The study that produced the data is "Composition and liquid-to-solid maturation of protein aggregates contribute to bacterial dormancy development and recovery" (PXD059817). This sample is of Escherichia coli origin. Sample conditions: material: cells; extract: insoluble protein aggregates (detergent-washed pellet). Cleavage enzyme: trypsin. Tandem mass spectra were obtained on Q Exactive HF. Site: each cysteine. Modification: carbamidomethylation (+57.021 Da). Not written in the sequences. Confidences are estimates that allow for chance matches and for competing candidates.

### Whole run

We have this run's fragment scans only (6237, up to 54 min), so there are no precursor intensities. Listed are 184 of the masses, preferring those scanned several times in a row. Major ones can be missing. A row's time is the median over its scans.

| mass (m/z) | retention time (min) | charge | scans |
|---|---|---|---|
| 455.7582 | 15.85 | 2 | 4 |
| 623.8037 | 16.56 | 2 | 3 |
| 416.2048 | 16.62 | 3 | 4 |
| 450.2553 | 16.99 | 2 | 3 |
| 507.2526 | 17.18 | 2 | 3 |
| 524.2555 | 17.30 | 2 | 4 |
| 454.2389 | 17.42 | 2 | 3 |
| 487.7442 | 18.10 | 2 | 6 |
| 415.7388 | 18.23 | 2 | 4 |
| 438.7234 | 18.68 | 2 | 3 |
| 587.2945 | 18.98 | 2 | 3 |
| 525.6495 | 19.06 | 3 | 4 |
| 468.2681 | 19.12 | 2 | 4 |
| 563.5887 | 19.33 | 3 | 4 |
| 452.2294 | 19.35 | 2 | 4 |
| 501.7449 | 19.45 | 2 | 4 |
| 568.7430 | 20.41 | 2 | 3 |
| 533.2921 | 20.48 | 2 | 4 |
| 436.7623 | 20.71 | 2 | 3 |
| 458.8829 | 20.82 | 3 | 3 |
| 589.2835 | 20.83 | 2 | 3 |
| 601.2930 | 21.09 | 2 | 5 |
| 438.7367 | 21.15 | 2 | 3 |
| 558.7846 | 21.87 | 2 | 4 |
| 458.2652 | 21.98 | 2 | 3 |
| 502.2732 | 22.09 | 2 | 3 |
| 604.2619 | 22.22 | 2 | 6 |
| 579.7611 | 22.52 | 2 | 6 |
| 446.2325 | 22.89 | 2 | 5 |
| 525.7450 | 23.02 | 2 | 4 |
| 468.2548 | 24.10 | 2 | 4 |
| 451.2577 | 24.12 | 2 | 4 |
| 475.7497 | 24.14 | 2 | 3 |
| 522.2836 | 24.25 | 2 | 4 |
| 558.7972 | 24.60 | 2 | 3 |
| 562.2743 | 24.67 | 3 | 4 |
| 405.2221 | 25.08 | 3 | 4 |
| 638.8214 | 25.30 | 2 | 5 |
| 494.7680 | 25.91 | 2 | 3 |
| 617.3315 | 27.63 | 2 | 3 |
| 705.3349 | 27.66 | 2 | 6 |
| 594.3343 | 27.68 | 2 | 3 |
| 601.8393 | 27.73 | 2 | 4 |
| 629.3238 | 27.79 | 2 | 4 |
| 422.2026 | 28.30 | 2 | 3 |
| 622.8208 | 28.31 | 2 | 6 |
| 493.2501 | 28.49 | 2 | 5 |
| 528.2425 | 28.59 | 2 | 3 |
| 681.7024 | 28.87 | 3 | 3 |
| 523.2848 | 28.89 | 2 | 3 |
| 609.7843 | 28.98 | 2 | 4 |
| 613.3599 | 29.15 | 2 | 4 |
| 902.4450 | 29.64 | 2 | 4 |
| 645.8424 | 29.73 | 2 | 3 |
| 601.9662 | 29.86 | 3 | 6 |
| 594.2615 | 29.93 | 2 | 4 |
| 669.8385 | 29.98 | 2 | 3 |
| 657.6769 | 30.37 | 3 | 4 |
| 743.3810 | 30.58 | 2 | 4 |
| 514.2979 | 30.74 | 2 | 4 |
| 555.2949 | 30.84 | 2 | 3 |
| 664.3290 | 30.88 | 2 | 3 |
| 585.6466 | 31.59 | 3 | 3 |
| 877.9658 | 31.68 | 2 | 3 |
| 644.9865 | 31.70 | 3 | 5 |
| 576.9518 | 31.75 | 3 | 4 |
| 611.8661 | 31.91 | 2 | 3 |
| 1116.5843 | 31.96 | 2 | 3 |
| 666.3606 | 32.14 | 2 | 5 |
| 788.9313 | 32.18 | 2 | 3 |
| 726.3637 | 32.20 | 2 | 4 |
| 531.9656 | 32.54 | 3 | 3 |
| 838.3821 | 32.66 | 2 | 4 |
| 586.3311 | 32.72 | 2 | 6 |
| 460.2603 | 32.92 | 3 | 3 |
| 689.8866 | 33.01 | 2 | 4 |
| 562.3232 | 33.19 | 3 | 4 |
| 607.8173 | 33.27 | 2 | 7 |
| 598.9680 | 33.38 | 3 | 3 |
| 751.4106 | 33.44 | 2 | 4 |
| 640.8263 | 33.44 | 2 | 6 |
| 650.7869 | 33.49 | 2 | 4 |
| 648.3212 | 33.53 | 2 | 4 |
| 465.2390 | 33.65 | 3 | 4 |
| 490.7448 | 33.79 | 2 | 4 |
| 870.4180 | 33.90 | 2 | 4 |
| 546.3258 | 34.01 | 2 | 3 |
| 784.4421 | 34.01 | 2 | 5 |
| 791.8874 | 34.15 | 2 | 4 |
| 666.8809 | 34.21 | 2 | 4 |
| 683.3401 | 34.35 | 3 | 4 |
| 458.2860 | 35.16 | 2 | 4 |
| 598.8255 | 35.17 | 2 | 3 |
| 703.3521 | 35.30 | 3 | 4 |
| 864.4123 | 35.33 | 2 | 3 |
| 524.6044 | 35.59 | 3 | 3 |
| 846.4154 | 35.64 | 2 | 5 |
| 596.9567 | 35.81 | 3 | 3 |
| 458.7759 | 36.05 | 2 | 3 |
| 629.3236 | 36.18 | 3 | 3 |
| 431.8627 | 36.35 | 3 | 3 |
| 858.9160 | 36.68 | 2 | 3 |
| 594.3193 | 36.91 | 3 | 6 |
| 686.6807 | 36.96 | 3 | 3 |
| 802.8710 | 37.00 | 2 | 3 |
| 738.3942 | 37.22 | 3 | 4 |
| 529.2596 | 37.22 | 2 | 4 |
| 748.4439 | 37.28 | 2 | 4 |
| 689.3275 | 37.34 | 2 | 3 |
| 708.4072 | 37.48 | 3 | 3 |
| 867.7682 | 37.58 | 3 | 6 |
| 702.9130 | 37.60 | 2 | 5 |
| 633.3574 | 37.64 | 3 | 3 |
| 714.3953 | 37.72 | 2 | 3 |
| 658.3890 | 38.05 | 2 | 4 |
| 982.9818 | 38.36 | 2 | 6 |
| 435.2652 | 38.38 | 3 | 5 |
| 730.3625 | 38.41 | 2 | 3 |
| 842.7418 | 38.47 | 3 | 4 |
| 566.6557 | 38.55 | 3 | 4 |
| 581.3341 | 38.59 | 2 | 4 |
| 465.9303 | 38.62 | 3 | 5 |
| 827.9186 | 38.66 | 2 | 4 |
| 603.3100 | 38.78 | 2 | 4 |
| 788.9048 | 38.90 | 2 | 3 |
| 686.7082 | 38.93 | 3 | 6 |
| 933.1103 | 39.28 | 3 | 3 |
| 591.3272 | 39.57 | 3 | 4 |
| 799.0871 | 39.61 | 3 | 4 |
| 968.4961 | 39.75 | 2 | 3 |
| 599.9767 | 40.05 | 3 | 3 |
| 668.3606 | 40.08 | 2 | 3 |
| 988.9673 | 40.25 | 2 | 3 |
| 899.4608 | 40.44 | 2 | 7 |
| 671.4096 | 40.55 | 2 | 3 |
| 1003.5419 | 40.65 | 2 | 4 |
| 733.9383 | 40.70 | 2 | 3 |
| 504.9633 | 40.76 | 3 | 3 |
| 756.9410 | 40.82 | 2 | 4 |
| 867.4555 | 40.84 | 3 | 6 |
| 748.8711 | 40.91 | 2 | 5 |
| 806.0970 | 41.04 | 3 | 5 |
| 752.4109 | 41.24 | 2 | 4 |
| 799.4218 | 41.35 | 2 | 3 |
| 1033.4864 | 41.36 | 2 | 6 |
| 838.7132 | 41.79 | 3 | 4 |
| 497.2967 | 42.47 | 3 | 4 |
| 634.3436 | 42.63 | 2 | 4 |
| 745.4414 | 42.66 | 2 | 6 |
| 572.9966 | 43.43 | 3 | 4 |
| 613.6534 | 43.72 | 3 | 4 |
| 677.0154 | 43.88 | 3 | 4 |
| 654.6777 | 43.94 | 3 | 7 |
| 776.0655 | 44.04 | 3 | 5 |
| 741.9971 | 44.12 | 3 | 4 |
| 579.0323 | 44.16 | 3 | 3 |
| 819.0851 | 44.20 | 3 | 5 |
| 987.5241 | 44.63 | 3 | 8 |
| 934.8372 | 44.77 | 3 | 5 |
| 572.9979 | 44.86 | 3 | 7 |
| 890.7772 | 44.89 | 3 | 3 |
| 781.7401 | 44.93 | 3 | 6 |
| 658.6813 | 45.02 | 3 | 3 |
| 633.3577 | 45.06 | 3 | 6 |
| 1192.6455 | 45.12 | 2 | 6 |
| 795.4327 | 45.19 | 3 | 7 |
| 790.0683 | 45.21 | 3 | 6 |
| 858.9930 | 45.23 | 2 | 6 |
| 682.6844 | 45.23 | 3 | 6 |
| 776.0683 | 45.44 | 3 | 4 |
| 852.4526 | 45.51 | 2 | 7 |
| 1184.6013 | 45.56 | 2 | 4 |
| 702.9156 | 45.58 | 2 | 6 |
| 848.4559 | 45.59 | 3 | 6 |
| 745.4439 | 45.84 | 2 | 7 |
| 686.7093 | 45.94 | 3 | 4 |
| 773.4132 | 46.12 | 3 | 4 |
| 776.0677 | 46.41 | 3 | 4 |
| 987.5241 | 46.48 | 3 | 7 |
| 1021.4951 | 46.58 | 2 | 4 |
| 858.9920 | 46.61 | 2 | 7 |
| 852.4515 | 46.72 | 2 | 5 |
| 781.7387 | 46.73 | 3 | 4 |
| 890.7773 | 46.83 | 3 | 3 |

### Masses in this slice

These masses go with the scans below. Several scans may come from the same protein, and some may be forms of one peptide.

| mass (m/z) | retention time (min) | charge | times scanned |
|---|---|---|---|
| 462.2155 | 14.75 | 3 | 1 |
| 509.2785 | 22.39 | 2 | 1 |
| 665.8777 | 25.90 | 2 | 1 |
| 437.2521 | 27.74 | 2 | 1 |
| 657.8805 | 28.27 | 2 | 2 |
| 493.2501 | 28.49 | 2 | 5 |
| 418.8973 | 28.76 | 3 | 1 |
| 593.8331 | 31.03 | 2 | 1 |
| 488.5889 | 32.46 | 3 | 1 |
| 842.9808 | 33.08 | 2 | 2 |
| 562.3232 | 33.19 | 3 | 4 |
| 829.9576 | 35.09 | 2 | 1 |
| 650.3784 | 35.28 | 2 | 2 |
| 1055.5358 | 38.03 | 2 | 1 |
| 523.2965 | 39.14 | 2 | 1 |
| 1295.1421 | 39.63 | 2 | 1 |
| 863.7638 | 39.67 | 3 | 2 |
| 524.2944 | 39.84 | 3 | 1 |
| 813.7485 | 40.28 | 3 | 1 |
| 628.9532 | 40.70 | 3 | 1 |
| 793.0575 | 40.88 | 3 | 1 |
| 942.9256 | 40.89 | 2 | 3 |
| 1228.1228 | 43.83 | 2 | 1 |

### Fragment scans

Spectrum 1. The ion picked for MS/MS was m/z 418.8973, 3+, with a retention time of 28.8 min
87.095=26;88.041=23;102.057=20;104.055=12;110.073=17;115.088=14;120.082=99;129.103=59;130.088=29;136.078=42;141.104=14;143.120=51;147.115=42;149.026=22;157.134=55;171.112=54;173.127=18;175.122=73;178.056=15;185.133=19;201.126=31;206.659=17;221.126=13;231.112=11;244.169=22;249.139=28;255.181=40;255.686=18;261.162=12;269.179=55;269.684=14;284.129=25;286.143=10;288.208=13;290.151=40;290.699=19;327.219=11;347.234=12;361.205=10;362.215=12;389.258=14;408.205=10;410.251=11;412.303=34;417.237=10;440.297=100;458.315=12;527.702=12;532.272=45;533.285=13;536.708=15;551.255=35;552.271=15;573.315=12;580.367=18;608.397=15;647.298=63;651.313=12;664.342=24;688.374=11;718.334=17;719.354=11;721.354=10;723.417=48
Peak assignments: y1 175.122, y2 290.151, y4 532.272, y5 647.298, y6 718.334, y7++ 408.205, b3 327.219, b4 440.297, b5++ 269.179, b6 608.397, b7 723.417, b7++ 362.215, b8-NH3++ 410.251, a4 412.303, immonium D 88.041, immonium E 102.057
Possible sequences:
1. IRGIPADLEDR | 99%
Protein: Malate synthase A (aceB, P08997)

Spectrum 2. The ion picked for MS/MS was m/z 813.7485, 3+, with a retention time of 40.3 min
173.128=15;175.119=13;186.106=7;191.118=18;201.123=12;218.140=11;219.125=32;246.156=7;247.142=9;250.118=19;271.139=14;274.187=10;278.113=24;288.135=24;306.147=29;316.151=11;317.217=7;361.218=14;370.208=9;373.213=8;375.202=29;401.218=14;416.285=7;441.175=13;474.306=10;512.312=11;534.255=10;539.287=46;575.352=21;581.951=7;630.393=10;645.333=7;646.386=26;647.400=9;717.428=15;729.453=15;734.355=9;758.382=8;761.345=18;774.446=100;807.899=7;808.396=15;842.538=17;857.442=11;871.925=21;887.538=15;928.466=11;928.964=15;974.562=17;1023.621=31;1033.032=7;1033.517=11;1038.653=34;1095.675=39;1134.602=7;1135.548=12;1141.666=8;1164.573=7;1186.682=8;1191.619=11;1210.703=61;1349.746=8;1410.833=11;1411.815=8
Peak assignments: y1 175.119, y2 274.187, y3 361.218, y4 474.306, y5 575.352, y6 646.386, y7 717.428, y8 774.446, y9 887.538, y10 974.562, y11 1134.602, y12 1191.619, y20++ 1033.032, b2 247.142, b3 375.202, b7 758.382, b8 857.442, b10 1135.548
Possible sequences:
1. FVQPGTQVYDLGCSLGAATLSVR | 99%
Protein: Carboxy-S-adenosyl-L-methionine synthase (cmoA, Q8XCH6)

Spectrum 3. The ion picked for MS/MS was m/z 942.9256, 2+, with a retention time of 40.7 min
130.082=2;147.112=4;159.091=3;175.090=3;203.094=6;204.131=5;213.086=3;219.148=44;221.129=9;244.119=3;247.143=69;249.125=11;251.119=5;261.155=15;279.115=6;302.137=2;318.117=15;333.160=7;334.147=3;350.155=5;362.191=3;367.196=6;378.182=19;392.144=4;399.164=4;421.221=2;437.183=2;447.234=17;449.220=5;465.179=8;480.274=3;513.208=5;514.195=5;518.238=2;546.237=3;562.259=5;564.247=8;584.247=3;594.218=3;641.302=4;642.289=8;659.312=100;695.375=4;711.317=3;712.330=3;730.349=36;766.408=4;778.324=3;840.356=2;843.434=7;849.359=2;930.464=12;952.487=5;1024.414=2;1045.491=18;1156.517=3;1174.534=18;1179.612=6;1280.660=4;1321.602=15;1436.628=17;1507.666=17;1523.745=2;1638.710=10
Peak assignments: y1 147.112, y2 261.155, y3 447.234, y4 562.259, y5 659.312, y6 730.349, y7 843.434, y8 930.464, y9 1045.491, y10 1174.534, y11 1321.602, y12 1436.628, y13 1507.666, y14 1638.710, b2 247.143, b3 378.182, b4 449.220, b5 564.247, b6 711.317, b7 840.356, y5-H2O 641.302, y5-NH3 642.289, y10-H2O 1156.517, b5-H2O 546.237, a2 219.148, int. PD 213.086, int. FM-CO 251.119, int. FM 279.115, int. FMA 350.155, int. DFE 392.144, int. PDW 399.164, int. FMAD 465.179, int. PDWN 513.208, immonium W 159.091
Possible sequences:
1. VFMADFEDSLAPDWNK | 99%
Protein: Malate synthase A (aceB, P08997)
Further peaks fit a co-eluting peptide: TFLDQTGGLWASGALYGK [z=2] - b2 249.125, y3 367.196, y7 695.375, y8 766.408, y9 952.487, y12 1179.612, y13 1280.660, y15 1523.745

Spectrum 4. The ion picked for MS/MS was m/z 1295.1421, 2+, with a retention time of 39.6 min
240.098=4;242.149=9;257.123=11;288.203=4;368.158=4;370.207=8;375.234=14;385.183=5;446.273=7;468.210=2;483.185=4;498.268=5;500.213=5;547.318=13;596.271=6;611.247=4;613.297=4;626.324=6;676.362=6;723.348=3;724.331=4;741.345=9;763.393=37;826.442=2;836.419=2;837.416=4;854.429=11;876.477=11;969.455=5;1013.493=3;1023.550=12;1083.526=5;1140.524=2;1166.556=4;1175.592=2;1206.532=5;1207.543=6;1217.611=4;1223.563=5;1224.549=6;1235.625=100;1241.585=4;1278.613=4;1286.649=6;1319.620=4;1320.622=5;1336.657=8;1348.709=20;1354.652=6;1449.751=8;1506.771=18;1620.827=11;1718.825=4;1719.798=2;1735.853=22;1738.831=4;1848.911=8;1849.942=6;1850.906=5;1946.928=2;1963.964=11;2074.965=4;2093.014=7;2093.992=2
Peak assignments: y2 288.203, y3 375.234, y4 446.273, y5 547.318, y6 676.362, y7 763.393, y8 876.477, y9 1023.550, y11 1235.625, y12 1348.709, y13 1449.751, y14 1506.771, y15 1620.827, y16 1735.853, y17 1848.911, y18 1963.964, b2 242.149, b3 370.207, b4 498.268, b5 626.324, b6 741.345, b7 854.429, b8 969.455, b9 1083.526, b10 1140.524, b11 1241.585, b12 1354.652, y11-H2O 1217.611, y16-NH3 1718.825, y18-NH3 1946.928, y19-NH3 2074.965, b6-H2O 723.348, b6-NH3 724.331, b7-H2O 836.419, b7-NH3 837.416, b11-H2O 1223.563, b11-NH3 1224.549, b12-H2O 1336.657, a7 826.442, precursor-NH3++ 1286.649, int. QQ 257.123, int. QQQ 385.183, int. QQQD 500.213
Possible sequences:
1. IQQQQDIDNGTLPDFISETASIR | 99%
Protein: Malate synthase A (aceB, P08997)

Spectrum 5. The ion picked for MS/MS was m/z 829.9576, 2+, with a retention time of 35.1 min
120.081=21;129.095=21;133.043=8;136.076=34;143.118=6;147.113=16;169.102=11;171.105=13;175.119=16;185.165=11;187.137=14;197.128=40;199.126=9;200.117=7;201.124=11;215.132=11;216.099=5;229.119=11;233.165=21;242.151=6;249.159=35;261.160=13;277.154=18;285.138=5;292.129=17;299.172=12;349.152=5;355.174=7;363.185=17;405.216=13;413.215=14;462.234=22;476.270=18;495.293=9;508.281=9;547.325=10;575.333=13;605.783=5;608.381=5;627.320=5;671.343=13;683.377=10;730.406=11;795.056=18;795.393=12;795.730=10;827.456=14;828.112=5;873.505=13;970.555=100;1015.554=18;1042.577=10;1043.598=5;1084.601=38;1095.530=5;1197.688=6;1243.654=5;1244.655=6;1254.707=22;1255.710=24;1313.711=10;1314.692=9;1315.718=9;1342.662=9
Peak assignments: y1 147.113, y3 363.185, y4 476.270, y5 575.333, y9 873.505, y10 970.555, y11 1084.601, y12 1197.688, y13 1254.707, b2 277.154, b3 405.216, b4 462.234, y14-NH3++ 683.377, b6-H2O 671.343, a2 249.159, int. LS 201.124, int. GAL 242.151, int. YQ 292.129, int. QGL 299.172, int. YQG 349.152, int. QGLN 413.215, int. PGGALV 495.293, immonium Y 136.076, y13 isotope 1255.710
Possible sequences:
1. IYQGLNPGGALVLSEK | 99%
Protein: Carboxy-S-adenosyl-L-methionine synthase (cmoA, Q8XCH6)

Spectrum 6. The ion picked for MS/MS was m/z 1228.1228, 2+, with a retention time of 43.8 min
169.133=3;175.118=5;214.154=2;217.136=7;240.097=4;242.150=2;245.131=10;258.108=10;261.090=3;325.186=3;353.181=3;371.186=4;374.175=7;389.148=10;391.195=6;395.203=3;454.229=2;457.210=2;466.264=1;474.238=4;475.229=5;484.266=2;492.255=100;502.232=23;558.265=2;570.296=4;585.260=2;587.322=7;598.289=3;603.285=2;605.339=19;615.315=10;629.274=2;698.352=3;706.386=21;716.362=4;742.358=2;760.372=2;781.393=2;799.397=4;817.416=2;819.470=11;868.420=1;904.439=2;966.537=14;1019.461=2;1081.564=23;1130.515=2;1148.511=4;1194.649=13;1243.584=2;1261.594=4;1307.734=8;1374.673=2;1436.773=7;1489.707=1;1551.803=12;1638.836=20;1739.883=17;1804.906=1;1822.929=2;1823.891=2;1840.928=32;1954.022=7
Peak assignments: y1 175.118, y3 395.203, y4 492.255, y5 605.339, y6 706.386, y7 819.470, y8 966.537, y9 1081.564, y10 1194.649, y11 1307.734, y12 1436.773, y13 1551.803, y14 1638.836, y15 1739.883, y16 1840.928, y17 1954.022, b2 245.131, b3 374.175, b4 502.232, b5 615.315, b6 716.362, b7 817.416, b8 904.439, b9 1019.461, b10 1148.511, b11 1261.594, b12 1374.673, b13 1489.707, y4-NH3 475.229, y16-H2O 1822.929, y16-NH3 1823.891, b5-NH3 598.289, b6-H2O 698.352, b7-H2O 799.397, b11-H2O 1243.584, a2 217.136, a4 474.238, a5 587.322, int. QI-CO 214.154, int. EQ-H2O 240.097, int. QI 242.150, int. EQ 258.108, int. ME 261.090, int. MEQ 389.148
Possible sequences:
1. LMEQITTSDELIDFLTLPGYR | 99%
Protein: Malate synthase A (aceB, P08997)

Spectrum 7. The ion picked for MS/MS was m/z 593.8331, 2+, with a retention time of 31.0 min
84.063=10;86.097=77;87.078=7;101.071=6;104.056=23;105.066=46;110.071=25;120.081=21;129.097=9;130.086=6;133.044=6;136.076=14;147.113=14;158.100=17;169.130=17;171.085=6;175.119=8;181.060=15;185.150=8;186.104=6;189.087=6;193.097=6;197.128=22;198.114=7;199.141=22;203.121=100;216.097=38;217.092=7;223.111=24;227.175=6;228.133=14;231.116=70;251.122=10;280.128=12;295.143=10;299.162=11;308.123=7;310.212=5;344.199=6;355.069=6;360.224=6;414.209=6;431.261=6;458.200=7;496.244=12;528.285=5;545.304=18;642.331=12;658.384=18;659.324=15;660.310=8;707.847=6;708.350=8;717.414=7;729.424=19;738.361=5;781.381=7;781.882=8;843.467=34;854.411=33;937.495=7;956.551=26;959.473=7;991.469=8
Peak assignments: y1 147.113, y3 360.224, y4 431.261, y5 545.304, y6 658.384, y7 729.424, y8 843.467, y9 956.551, b2 231.116, b3 344.199, y1-NH3 130.086, a2 203.121, int. IN 228.133, immonium L/I 86.097
Possible sequences:
1. MVINALNANVK | 99%
Protein: Malate synthase A (aceB, P08997)
Further peaks fit a co-eluting peptide: SQFFYIHPDNPQQR [z=3] - y1 175.119, b2 216.097, y4 528.285, y5 642.331, y7 854.411, y8 991.469

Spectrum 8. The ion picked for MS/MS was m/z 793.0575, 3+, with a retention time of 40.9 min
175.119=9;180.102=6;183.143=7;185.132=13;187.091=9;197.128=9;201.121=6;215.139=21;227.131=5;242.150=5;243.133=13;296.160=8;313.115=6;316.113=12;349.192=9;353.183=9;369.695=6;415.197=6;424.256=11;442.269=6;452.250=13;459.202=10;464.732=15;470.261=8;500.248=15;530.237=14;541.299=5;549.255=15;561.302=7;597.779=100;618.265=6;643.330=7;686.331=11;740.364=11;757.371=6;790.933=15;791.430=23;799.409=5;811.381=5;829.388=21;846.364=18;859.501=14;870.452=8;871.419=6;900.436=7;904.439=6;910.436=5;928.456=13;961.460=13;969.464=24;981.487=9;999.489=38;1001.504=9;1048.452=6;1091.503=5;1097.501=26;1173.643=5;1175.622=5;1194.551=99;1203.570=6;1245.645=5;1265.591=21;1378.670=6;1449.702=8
Peak assignments: y3 349.192, y6 740.364, y9 1097.501, y9++ 549.255, y10 1194.551, y10++ 597.779, y11 1265.591, y12 1378.670, y13 1449.702, b2 243.133, b5 470.261, b6 541.299, b9 829.388, b10 928.456, b11 999.489, y2-NH3 201.121, b3-H2O 296.160, b4-H2O 353.183, b5-H2O 452.250, b9-H2O 811.381, b10-H2O 910.436, b11-H2O 981.487, a2 215.139, a5 442.269, int. LAG 242.150
Possible sequences:
1. ELAGVAGCAVAIAPPEMYIDMAK | 99%
Protein: Triosephosphate isomerase (tpiA, P0A860)

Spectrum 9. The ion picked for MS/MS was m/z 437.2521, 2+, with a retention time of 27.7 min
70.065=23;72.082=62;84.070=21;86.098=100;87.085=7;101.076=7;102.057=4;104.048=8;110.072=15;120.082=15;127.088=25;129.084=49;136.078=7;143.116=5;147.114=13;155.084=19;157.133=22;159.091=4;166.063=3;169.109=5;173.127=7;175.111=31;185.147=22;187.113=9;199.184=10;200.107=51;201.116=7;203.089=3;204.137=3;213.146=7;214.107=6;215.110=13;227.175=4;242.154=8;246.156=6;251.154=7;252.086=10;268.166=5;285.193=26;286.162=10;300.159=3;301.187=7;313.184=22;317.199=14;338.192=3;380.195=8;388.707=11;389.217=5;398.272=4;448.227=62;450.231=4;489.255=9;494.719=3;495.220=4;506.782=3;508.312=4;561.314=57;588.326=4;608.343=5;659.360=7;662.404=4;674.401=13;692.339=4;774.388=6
Peak assignments: y2 246.156, y3 317.199, y4 448.227, y5 561.314, y6 674.401, b4 313.184, a4 285.193, immonium L/I 86.098
Possible sequences:
1. AGALIMAAR | 99%
Protein: Transcription termination/antitermination protein NusA (nusA, P0AFF8)

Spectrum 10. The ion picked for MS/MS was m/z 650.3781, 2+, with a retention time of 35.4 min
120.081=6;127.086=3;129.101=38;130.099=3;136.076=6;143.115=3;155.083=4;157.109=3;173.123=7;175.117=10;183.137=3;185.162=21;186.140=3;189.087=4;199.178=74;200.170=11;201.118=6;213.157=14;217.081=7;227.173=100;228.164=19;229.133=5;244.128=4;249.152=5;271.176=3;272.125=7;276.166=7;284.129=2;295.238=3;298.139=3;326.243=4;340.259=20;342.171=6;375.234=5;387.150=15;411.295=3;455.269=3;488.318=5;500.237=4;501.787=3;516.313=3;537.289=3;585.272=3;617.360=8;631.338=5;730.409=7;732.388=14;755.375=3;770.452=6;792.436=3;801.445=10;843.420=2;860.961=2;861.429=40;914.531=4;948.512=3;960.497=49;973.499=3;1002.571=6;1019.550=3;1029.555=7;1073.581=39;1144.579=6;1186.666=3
Peak assignments: y1 175.117, y8 960.497, y9 1073.581, y9++ 537.289, y10 1186.666, b2 227.173, b3 340.259, b4 411.295, y1-H2O 157.109, a2 199.178, int. ST 189.087
Possible sequences:
1. LILASTSPWRR | 95%
Protein: 7-methyl-GTP pyrophosphatase (yceF, P0A729)

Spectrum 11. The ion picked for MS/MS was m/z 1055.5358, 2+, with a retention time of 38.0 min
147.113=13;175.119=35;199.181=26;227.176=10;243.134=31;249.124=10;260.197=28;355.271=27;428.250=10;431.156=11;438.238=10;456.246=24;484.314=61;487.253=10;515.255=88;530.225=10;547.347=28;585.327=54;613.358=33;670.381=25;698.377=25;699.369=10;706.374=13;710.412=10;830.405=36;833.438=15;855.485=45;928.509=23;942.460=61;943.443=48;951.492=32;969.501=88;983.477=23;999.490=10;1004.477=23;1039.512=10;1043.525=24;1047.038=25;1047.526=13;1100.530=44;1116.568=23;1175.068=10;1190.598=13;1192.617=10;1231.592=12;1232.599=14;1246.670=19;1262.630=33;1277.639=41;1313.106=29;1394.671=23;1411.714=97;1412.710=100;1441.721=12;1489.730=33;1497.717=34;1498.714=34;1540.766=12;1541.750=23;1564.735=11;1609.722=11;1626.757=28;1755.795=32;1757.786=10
Peak assignments: y1 147.113, y2 260.197, y5 547.347, y6 710.412, y8 928.509, y9 1043.525, y10 1190.598, y11 1277.639, y13 1497.717, y14 1626.757, y15 1755.795, y16++ 942.460, b2 227.176, b3 355.271, b4 484.314, b5 613.358, b6 670.381, b7 833.438, y14-NH3 1609.722, a2 199.181, precursor-NH3++ 1047.038, y13 isotope 1498.714
Possible sequences:
1. LLKEEGYSFDFAYTSVLK | 99%
Protein: 2,3-bisphosphoglycerate-dependent phosphoglycerate mutase (gpmA, P62709)

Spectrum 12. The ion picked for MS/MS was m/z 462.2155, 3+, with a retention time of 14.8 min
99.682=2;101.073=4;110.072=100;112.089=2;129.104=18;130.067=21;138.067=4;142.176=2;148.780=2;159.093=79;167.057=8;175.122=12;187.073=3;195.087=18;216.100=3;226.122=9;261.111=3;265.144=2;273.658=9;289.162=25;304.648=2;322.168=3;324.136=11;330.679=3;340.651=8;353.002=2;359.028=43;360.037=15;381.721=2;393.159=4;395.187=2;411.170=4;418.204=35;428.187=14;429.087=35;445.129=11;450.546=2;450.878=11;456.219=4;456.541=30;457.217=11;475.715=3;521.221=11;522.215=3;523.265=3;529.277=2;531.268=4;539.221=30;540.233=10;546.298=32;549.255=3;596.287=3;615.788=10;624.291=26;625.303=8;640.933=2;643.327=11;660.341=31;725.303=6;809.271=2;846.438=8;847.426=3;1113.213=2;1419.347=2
Peak assignments: y1 175.122, y2 289.162, y3 418.204, y4 546.298, y4++ 273.658, y5 660.341, y5++ 330.679, y6 846.438, y8++ 531.268, y10++ 624.291, b2 195.087, b3 324.136, b4 411.170, b5 539.221, b6 725.303, y4-NH3 529.277, y4-NH3++ 265.144, y5-NH3 643.327, y10-NH3++ 615.788, b4-H2O 393.159, b5-H2O++ 261.111, b8-NH3++ 475.715, b9-NH3++ 540.233, precursor-H2O+++ 456.219, precursor-NH3+++ 456.541, int. GE 187.073, int. SQ 216.100, immonium Q 101.073, immonium H 110.072, immonium R-NH3 112.089, immonium W 159.093
Possible sequences:
1. HGESQWNKENR | 99%
Protein: 2,3-bisphosphoglycerate-dependent phosphoglycerate mutase (gpmA, P62709)

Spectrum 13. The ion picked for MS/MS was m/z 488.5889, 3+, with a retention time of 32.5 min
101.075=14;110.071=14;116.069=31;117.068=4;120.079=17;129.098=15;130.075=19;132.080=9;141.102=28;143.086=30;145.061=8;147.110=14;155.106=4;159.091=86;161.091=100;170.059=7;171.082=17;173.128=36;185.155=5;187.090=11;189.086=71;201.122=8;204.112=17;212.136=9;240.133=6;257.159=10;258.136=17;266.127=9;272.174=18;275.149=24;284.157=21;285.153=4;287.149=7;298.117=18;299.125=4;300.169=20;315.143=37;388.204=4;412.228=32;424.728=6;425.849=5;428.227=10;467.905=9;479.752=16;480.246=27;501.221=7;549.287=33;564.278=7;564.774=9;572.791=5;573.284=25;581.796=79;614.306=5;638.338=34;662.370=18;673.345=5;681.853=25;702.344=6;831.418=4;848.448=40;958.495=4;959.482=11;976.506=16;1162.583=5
Peak assignments: y1 147.110, y3 412.228, y4 549.287, y4++ 275.149, y5 662.370, y6 848.448, y6++ 424.728, y7 976.506, y8 1162.583, y8++ 581.796, y9++ 638.338, y10++ 681.853, b2 189.086, y2-H2O 257.159, y6-NH3 831.418, y7-NH3 959.482, y7-NH3++ 480.246, y8-NH3++ 573.284, y10-NH3++ 673.345, b3-H2O 284.157, a2 161.091, int. SI-CO 173.128, int. SI 201.122, int. IW-CO 272.174, int. WQ-CO 287.149, int. IW 300.169, int. WQ 315.143, int. IHH 388.204, int. IWQ 428.227, int. WQW 501.221, int. IWQW 614.306, immonium H 110.071, immonium W 159.091
Possible sequences:
1. TSIWQWIHHQK | 99%
Protein: Malate synthase A (aceB, P08997)

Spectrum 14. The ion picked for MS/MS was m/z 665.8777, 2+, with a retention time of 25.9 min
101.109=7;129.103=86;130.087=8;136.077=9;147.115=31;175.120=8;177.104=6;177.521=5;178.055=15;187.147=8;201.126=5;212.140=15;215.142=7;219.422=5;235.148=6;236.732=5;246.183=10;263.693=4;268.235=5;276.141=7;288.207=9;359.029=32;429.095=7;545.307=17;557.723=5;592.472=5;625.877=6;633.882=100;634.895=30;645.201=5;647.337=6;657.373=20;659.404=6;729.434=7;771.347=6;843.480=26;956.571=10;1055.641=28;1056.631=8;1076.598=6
Compared with scan 7, the neutral mass is about 144.09 Da heavier. Shared peaks include scan 7's y1, y5, y7, y8 and y9.
Peak assignments: y1 147.115, y2 246.183, y5 545.307, y7 729.434, y8 843.480, y9 956.571, y10 1055.641, b2 276.141, y1-H2O 129.103, y1-NH3 130.087, b2-CH4SO 212.140, a1 101.109, precursor-NH3++ 657.373
Possible sequences:
1. KM[+15.9949]VINALNANVK | 99%
Protein: Malate synthase A (aceB, P08997)

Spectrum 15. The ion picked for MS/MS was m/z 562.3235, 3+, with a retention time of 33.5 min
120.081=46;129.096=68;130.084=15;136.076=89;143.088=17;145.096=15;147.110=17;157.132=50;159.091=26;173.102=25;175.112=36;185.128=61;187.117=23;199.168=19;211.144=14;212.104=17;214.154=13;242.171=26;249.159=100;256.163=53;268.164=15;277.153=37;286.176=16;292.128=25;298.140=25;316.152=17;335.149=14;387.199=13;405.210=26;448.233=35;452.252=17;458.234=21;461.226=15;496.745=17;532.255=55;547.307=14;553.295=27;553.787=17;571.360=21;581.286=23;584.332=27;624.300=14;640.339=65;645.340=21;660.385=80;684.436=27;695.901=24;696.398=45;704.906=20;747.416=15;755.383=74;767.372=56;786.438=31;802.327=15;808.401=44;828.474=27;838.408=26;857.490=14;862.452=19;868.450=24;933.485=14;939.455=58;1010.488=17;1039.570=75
Peak assignments: y2 335.149, y3 448.233, y5 660.385, y7 828.474, y9 1039.570, y10++ 584.332, y12++ 704.906, y13++ 786.438, b2 277.153, b3 405.210, b7 857.490, y12-NH3++ 696.398, b3-H2O 387.199, b13-NH3++ 747.416, a2 249.159, int. PAV 268.164, immonium Y 136.076
Possible sequences:
1. IYQLKPNPAVLICR | 99%
Protein: Malate synthase A (aceB, P08997)

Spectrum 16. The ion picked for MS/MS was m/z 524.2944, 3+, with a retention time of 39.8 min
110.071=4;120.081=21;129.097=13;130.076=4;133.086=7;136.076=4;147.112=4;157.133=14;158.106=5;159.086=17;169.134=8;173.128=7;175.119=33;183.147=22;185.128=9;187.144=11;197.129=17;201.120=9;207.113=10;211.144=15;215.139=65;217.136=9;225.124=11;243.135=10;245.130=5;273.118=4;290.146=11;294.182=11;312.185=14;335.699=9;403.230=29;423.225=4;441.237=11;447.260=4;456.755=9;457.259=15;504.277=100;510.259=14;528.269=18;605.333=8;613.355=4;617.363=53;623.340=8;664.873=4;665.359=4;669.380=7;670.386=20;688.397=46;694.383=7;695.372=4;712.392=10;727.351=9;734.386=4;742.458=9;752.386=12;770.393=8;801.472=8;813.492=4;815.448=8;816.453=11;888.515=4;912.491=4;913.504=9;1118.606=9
Peak assignments: y1 175.119, y2 290.146, y3 403.230, y4 504.277, y5 617.363, y6 688.397, y8 888.515, y10 1118.606, y12++ 664.873, b2 243.135, b7 770.393, y2-NH3 273.118, y6-H2O 670.386, y6-H2O++ 335.699, b2-H2O 225.124, b7-H2O 752.386, a2 215.139, int. LA-CO 157.133, int. LA 185.128, int. LP 211.144, int. PLTE 441.237, int. PLTES 528.269
Possible sequences:
1. ELPLTESLALTIDR | 99%
Protein: 2,3-bisphosphoglycerate-dependent phosphoglycerate mutase (gpmA, P62709)

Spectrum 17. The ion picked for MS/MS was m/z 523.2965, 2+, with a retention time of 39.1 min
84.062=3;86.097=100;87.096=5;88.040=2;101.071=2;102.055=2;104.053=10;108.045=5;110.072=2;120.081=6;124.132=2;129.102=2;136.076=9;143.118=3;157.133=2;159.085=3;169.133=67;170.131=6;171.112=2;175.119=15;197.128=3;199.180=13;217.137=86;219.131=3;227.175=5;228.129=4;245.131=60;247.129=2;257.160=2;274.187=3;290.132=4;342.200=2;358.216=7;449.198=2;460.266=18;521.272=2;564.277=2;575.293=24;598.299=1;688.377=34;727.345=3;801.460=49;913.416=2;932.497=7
Peak assignments: y1 175.119, y2 274.187, y3 460.266, y4 575.293, y5 688.377, y6 801.460, y7 932.497, b2 245.131, b3 358.216, y2-NH3 257.160, a2 217.137, int. II-CO 199.180, int. II 227.175, int. IID 342.200, immonium L/I 86.097, immonium D 88.040, immonium M 104.053
Possible sequences:
1. LMIIDWVR | 99%
Protein: Peptidase B (pepB, P37095)

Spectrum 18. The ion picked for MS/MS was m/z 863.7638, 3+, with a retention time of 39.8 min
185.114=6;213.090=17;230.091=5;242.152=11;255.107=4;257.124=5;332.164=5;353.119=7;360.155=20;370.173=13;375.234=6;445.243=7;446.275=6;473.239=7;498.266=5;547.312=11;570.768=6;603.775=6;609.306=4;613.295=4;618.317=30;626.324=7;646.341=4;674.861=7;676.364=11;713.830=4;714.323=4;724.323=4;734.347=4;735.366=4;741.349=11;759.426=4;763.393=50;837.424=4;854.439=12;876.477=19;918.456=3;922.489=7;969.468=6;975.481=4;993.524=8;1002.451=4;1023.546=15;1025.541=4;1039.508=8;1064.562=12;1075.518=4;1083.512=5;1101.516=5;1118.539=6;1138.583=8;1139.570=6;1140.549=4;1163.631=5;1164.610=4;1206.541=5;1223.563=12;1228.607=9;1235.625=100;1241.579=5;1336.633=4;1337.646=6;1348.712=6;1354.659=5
Same neutral mass as scan 4, in a different charge state and at about the same time. The peaks in common include scan 4's y4, y5, y6, y7, y8, y9, y11 and y12.
Peak assignments: y3 375.234, y4 446.275, y5 547.312, y6 676.364, y7 763.393, y8 876.477, y9 1023.546, y10 1138.583, y11 1235.625, y11++ 618.317, y12 1348.712, y12++ 674.861, b2 242.152, b4 498.266, b5 626.324, b6 741.349, b7 854.439, b8 969.468, b9 1083.512, b11 1241.579, b12 1354.659, b5-NH3 609.306, b6-NH3 724.323, b7-NH3 837.424, b11-H2O 1223.563, b12-H2O 1336.633, b12-NH3 1337.646, int. QQ 257.124, int. PDF 360.155, int. LPDF 473.239
Possible sequences:
1. IQQQQDIDNGTLPDFISETASIR | 99%
Protein: Malate synthase A (aceB, P08997)

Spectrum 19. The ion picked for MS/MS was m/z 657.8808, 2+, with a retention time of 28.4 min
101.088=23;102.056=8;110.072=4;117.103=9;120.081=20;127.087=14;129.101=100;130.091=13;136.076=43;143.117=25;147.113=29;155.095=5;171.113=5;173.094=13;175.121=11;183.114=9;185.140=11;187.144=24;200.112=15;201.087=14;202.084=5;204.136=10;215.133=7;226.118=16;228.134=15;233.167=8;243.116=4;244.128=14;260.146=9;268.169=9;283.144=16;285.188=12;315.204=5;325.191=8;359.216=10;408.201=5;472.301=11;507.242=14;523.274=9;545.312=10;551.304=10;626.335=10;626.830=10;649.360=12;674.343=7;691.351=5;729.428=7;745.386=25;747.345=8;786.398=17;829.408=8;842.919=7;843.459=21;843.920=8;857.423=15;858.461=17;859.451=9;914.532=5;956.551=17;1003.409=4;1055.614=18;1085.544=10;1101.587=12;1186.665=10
Compared with scan 14, the neutral mass is about 15.99 Da lighter. Recurring here: scan 14's y1, y5, y7 and y9. Moved by the same mass: scan 14's b2 to 260.146.
Peak assignments: y1 147.113, y5 545.312, y7 729.428, y8 843.459, y9 956.551, y10 1055.614, y11 1186.665, b2 260.146, b3 359.216, b4 472.301, y1-H2O 129.101, b2-NH3 243.116, precursor-NH3++ 649.360
Possible sequences:
1. KMVINALNANVK | 99%
Protein: Malate synthase A (aceB, P08997)

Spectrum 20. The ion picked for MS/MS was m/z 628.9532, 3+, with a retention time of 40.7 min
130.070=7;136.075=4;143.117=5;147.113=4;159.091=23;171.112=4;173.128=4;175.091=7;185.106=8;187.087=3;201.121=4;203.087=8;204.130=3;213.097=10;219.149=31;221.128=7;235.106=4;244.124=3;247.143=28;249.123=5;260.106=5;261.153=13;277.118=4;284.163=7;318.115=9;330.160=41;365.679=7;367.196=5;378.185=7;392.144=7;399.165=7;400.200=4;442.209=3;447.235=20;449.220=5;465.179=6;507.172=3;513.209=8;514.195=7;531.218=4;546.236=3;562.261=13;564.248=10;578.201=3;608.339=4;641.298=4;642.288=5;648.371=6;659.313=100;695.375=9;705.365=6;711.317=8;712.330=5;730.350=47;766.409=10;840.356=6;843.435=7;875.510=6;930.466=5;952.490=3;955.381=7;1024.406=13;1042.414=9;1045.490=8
The same neutral mass as scan 3, in a different charge state and at about the same time. Shared peaks include that scan's y2, y3, y4, y5, y6, y7, y8 and y9.
Peak assignments: y1 147.113, y2 261.153, y3 447.235, y4 562.261, y5 659.313, y5++ 330.160, y6 730.350, y6++ 365.679, y7 843.435, y8 930.466, y9 1045.490, b2 247.143, b3 378.185, b4 449.220, b5 564.248, b6 711.317, b7 840.356, b8 955.381, b9 1042.414, y5-H2O 641.298, y5-NH3 642.288, b5-H2O 546.236, b9-H2O 1024.406, a2 219.149, int. FE 277.118, int. DFE 392.144, int. PDW 399.165, int. FMAD 465.179, int. DFED 507.172, int. PDWN 513.209, immonium W 159.091
Possible sequences:
1. VFMADFEDSLAPDWNK | 99%
Protein: Malate synthase A (aceB, P08997)
Further peaks fit a co-eluting peptide: TFLDQTGGLWASGALYGK [z=3] - b2 249.123, y3 367.196, y6 608.339, y7 695.375, y8 766.409, y9 952.490

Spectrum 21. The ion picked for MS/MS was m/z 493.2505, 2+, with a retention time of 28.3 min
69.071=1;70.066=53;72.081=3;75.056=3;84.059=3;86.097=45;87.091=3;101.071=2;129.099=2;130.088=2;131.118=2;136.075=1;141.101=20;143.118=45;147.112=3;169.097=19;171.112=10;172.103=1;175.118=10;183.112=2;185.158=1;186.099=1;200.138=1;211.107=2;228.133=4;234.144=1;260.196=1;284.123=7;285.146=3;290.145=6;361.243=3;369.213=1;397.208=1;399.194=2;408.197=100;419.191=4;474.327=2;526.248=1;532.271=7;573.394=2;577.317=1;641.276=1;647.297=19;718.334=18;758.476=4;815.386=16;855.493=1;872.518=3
Against scan 1, the neutral mass is about 269.18 Da lighter. The peaks in common include that scan's y1, y2, y4, y5, y6 and y7++. Moved by the same mass: that scan's b4 to 171.112 (b2 here).
Peak assignments: y1 175.118, y2 290.145, y3 419.191, y4 532.271, y5 647.297, y6 718.334, y7 815.386, y7++ 408.197, b2 171.112, y7-H2O++ 399.194, a2 143.118, int. PA-CO 141.101, int. PA 169.097, int. PAD 284.123, int. IPAD 397.208, int. PADLE 526.248, int. PADLED 641.276, immonium P 70.066, immonium L/I 86.097
Possible sequences:
1. GIPADLEDR | 99%
Protein: Malate synthase A (aceB, P08997)

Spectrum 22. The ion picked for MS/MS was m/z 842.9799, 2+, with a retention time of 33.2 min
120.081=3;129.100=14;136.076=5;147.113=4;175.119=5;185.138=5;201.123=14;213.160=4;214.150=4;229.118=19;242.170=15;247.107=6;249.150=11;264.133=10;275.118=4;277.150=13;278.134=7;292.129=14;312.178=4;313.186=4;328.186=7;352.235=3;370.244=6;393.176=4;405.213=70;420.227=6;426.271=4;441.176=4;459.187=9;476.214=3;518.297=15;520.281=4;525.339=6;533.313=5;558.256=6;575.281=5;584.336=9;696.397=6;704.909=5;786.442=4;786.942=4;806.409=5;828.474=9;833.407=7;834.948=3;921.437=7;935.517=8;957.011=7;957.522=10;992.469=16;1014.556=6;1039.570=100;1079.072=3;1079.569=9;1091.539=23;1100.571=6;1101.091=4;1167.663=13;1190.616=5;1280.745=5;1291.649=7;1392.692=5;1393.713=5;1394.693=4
Same neutral mass as scan 15, at another charge and at about the same time. The peaks in common include scan 15's b3, y7, y9, y10++, y12++ and y13++.
Peak assignments: y1 175.119, y7 828.474, y9 1039.570, y10 1167.663, y10++ 584.336, y11 1280.745, y12++ 704.909, y13++ 786.442, b3 405.213, b4 518.297, y12-NH3++ 696.397, int. VL 213.160, int. QLK 370.244, immonium Y 136.076, y13++ isotope 786.942
Possible sequences:
1. IYQLKPNPAVLICR | 99%
Protein: Malate synthase A (aceB, P08997)
Further peaks fit a co-eluting peptide: QYTTVVADTGDIAAMK [z=2] - y1 147.113, b2 292.129, b3 393.176, y4 420.227, y5 533.313, y8 806.409, y9 921.437, y10 992.469, y11 1091.539, y13 1291.649

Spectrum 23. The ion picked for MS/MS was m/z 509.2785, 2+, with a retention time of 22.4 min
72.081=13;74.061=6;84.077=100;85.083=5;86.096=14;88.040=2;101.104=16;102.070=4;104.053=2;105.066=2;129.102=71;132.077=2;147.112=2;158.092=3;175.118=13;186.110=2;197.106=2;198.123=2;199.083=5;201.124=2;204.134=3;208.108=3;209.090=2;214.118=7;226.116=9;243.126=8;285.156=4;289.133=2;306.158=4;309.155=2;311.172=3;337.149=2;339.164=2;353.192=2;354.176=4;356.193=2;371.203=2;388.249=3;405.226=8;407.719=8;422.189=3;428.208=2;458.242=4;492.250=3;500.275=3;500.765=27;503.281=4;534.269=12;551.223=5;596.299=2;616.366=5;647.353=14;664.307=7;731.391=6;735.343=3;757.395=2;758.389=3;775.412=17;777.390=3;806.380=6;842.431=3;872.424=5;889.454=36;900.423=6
Peak assignments: y1 175.118, y2 306.158, y3 405.226, y4 534.269, y5 647.353, y6 775.412, y7 889.454, b3 371.203, y1-NH3 158.092, y2-NH3 289.133, y6-H2O 757.395, y6-NH3 758.389, y7-NH3 872.424, b2-NH3 226.116, b3-H2O 353.192, b3-NH3 354.176, b5-NH3 596.299, precursor-H2O++ 500.275, precursor-NH3++ 500.765, int. NQL 356.193, immonium V 72.081, immonium L/I 86.096, immonium M 104.053
Possible sequences:
1. KNQLEVMR | 99%
Protein: Malate synthase A (aceB, P08997)

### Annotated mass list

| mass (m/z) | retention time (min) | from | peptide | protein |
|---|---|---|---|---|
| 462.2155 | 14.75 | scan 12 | HGESQWNKENR | gpmA |
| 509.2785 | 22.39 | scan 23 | KNQLEVMR | aceB |
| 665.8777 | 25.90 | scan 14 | KM[+15.9949]VINALNANVK | aceB |
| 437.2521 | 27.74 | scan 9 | AGALIMAAR | nusA |
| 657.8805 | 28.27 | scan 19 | KMVINALNANVK | aceB |
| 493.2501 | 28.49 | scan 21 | GIPADLEDR | aceB |
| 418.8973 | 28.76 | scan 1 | IRGIPADLEDR | aceB |
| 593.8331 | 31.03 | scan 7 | MVINALNANVK | aceB |
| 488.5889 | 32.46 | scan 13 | TSIWQWIHHQK | aceB |
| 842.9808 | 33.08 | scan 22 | IYQLKPNPAVLICR | aceB |
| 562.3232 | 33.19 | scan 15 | IYQLKPNPAVLICR | aceB |
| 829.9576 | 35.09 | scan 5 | IYQGLNPGGALVLSEK | cmoA |
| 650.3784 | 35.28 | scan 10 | LILASTSPWRR | yceF |
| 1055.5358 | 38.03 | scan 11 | LLKEEGYSFDFAYTSVLK | gpmA |
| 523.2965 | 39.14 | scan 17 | LMIIDWVR | pepB |
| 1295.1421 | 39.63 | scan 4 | IQQQQDIDNGTLPDFISETASIR | aceB |
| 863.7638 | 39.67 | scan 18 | IQQQQDIDNGTLPDFISETASIR | aceB |
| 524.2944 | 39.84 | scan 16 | ELPLTESLALTIDR | gpmA |
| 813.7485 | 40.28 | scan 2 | FVQPGTQVYDLGCSLGAATLSVR | cmoA |
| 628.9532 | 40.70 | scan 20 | VFMADFEDSLAPDWNK | aceB |
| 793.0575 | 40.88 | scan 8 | ELAGVAGCAVAIAPPEMYIDMAK | tpiA |
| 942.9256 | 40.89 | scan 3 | VFMADFEDSLAPDWNK | aceB |
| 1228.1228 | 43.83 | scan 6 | LMEQITTSDELIDFLTLPGYR | aceB |

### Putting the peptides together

- Scans 1, 3, 4, 6, 7, 13, 14, 15, 18, 19, 20, 21, 22 and 23: 10 peptides of Malate synthase A (aceB, P08997). These scans cover residues 52-74, 80-90, 101-128, 153-166, 387-394, 456-466 and 510-530 of its 533 residues.
- Scans 2 and 5: 2 peptides of Carboxy-S-adenosyl-L-methionine synthase (cmoA, Q8XCH6). These scans cover residues 53-75 and 150-165 of its 247 residues.
- Scans 11, 12 and 16: 3 peptides of 2,3-bisphosphoglycerate-dependent phosphoglycerate mutase (gpmA, P62709). These scans cover residues 11-21, 44-61 and 147-160 of its 250 residues.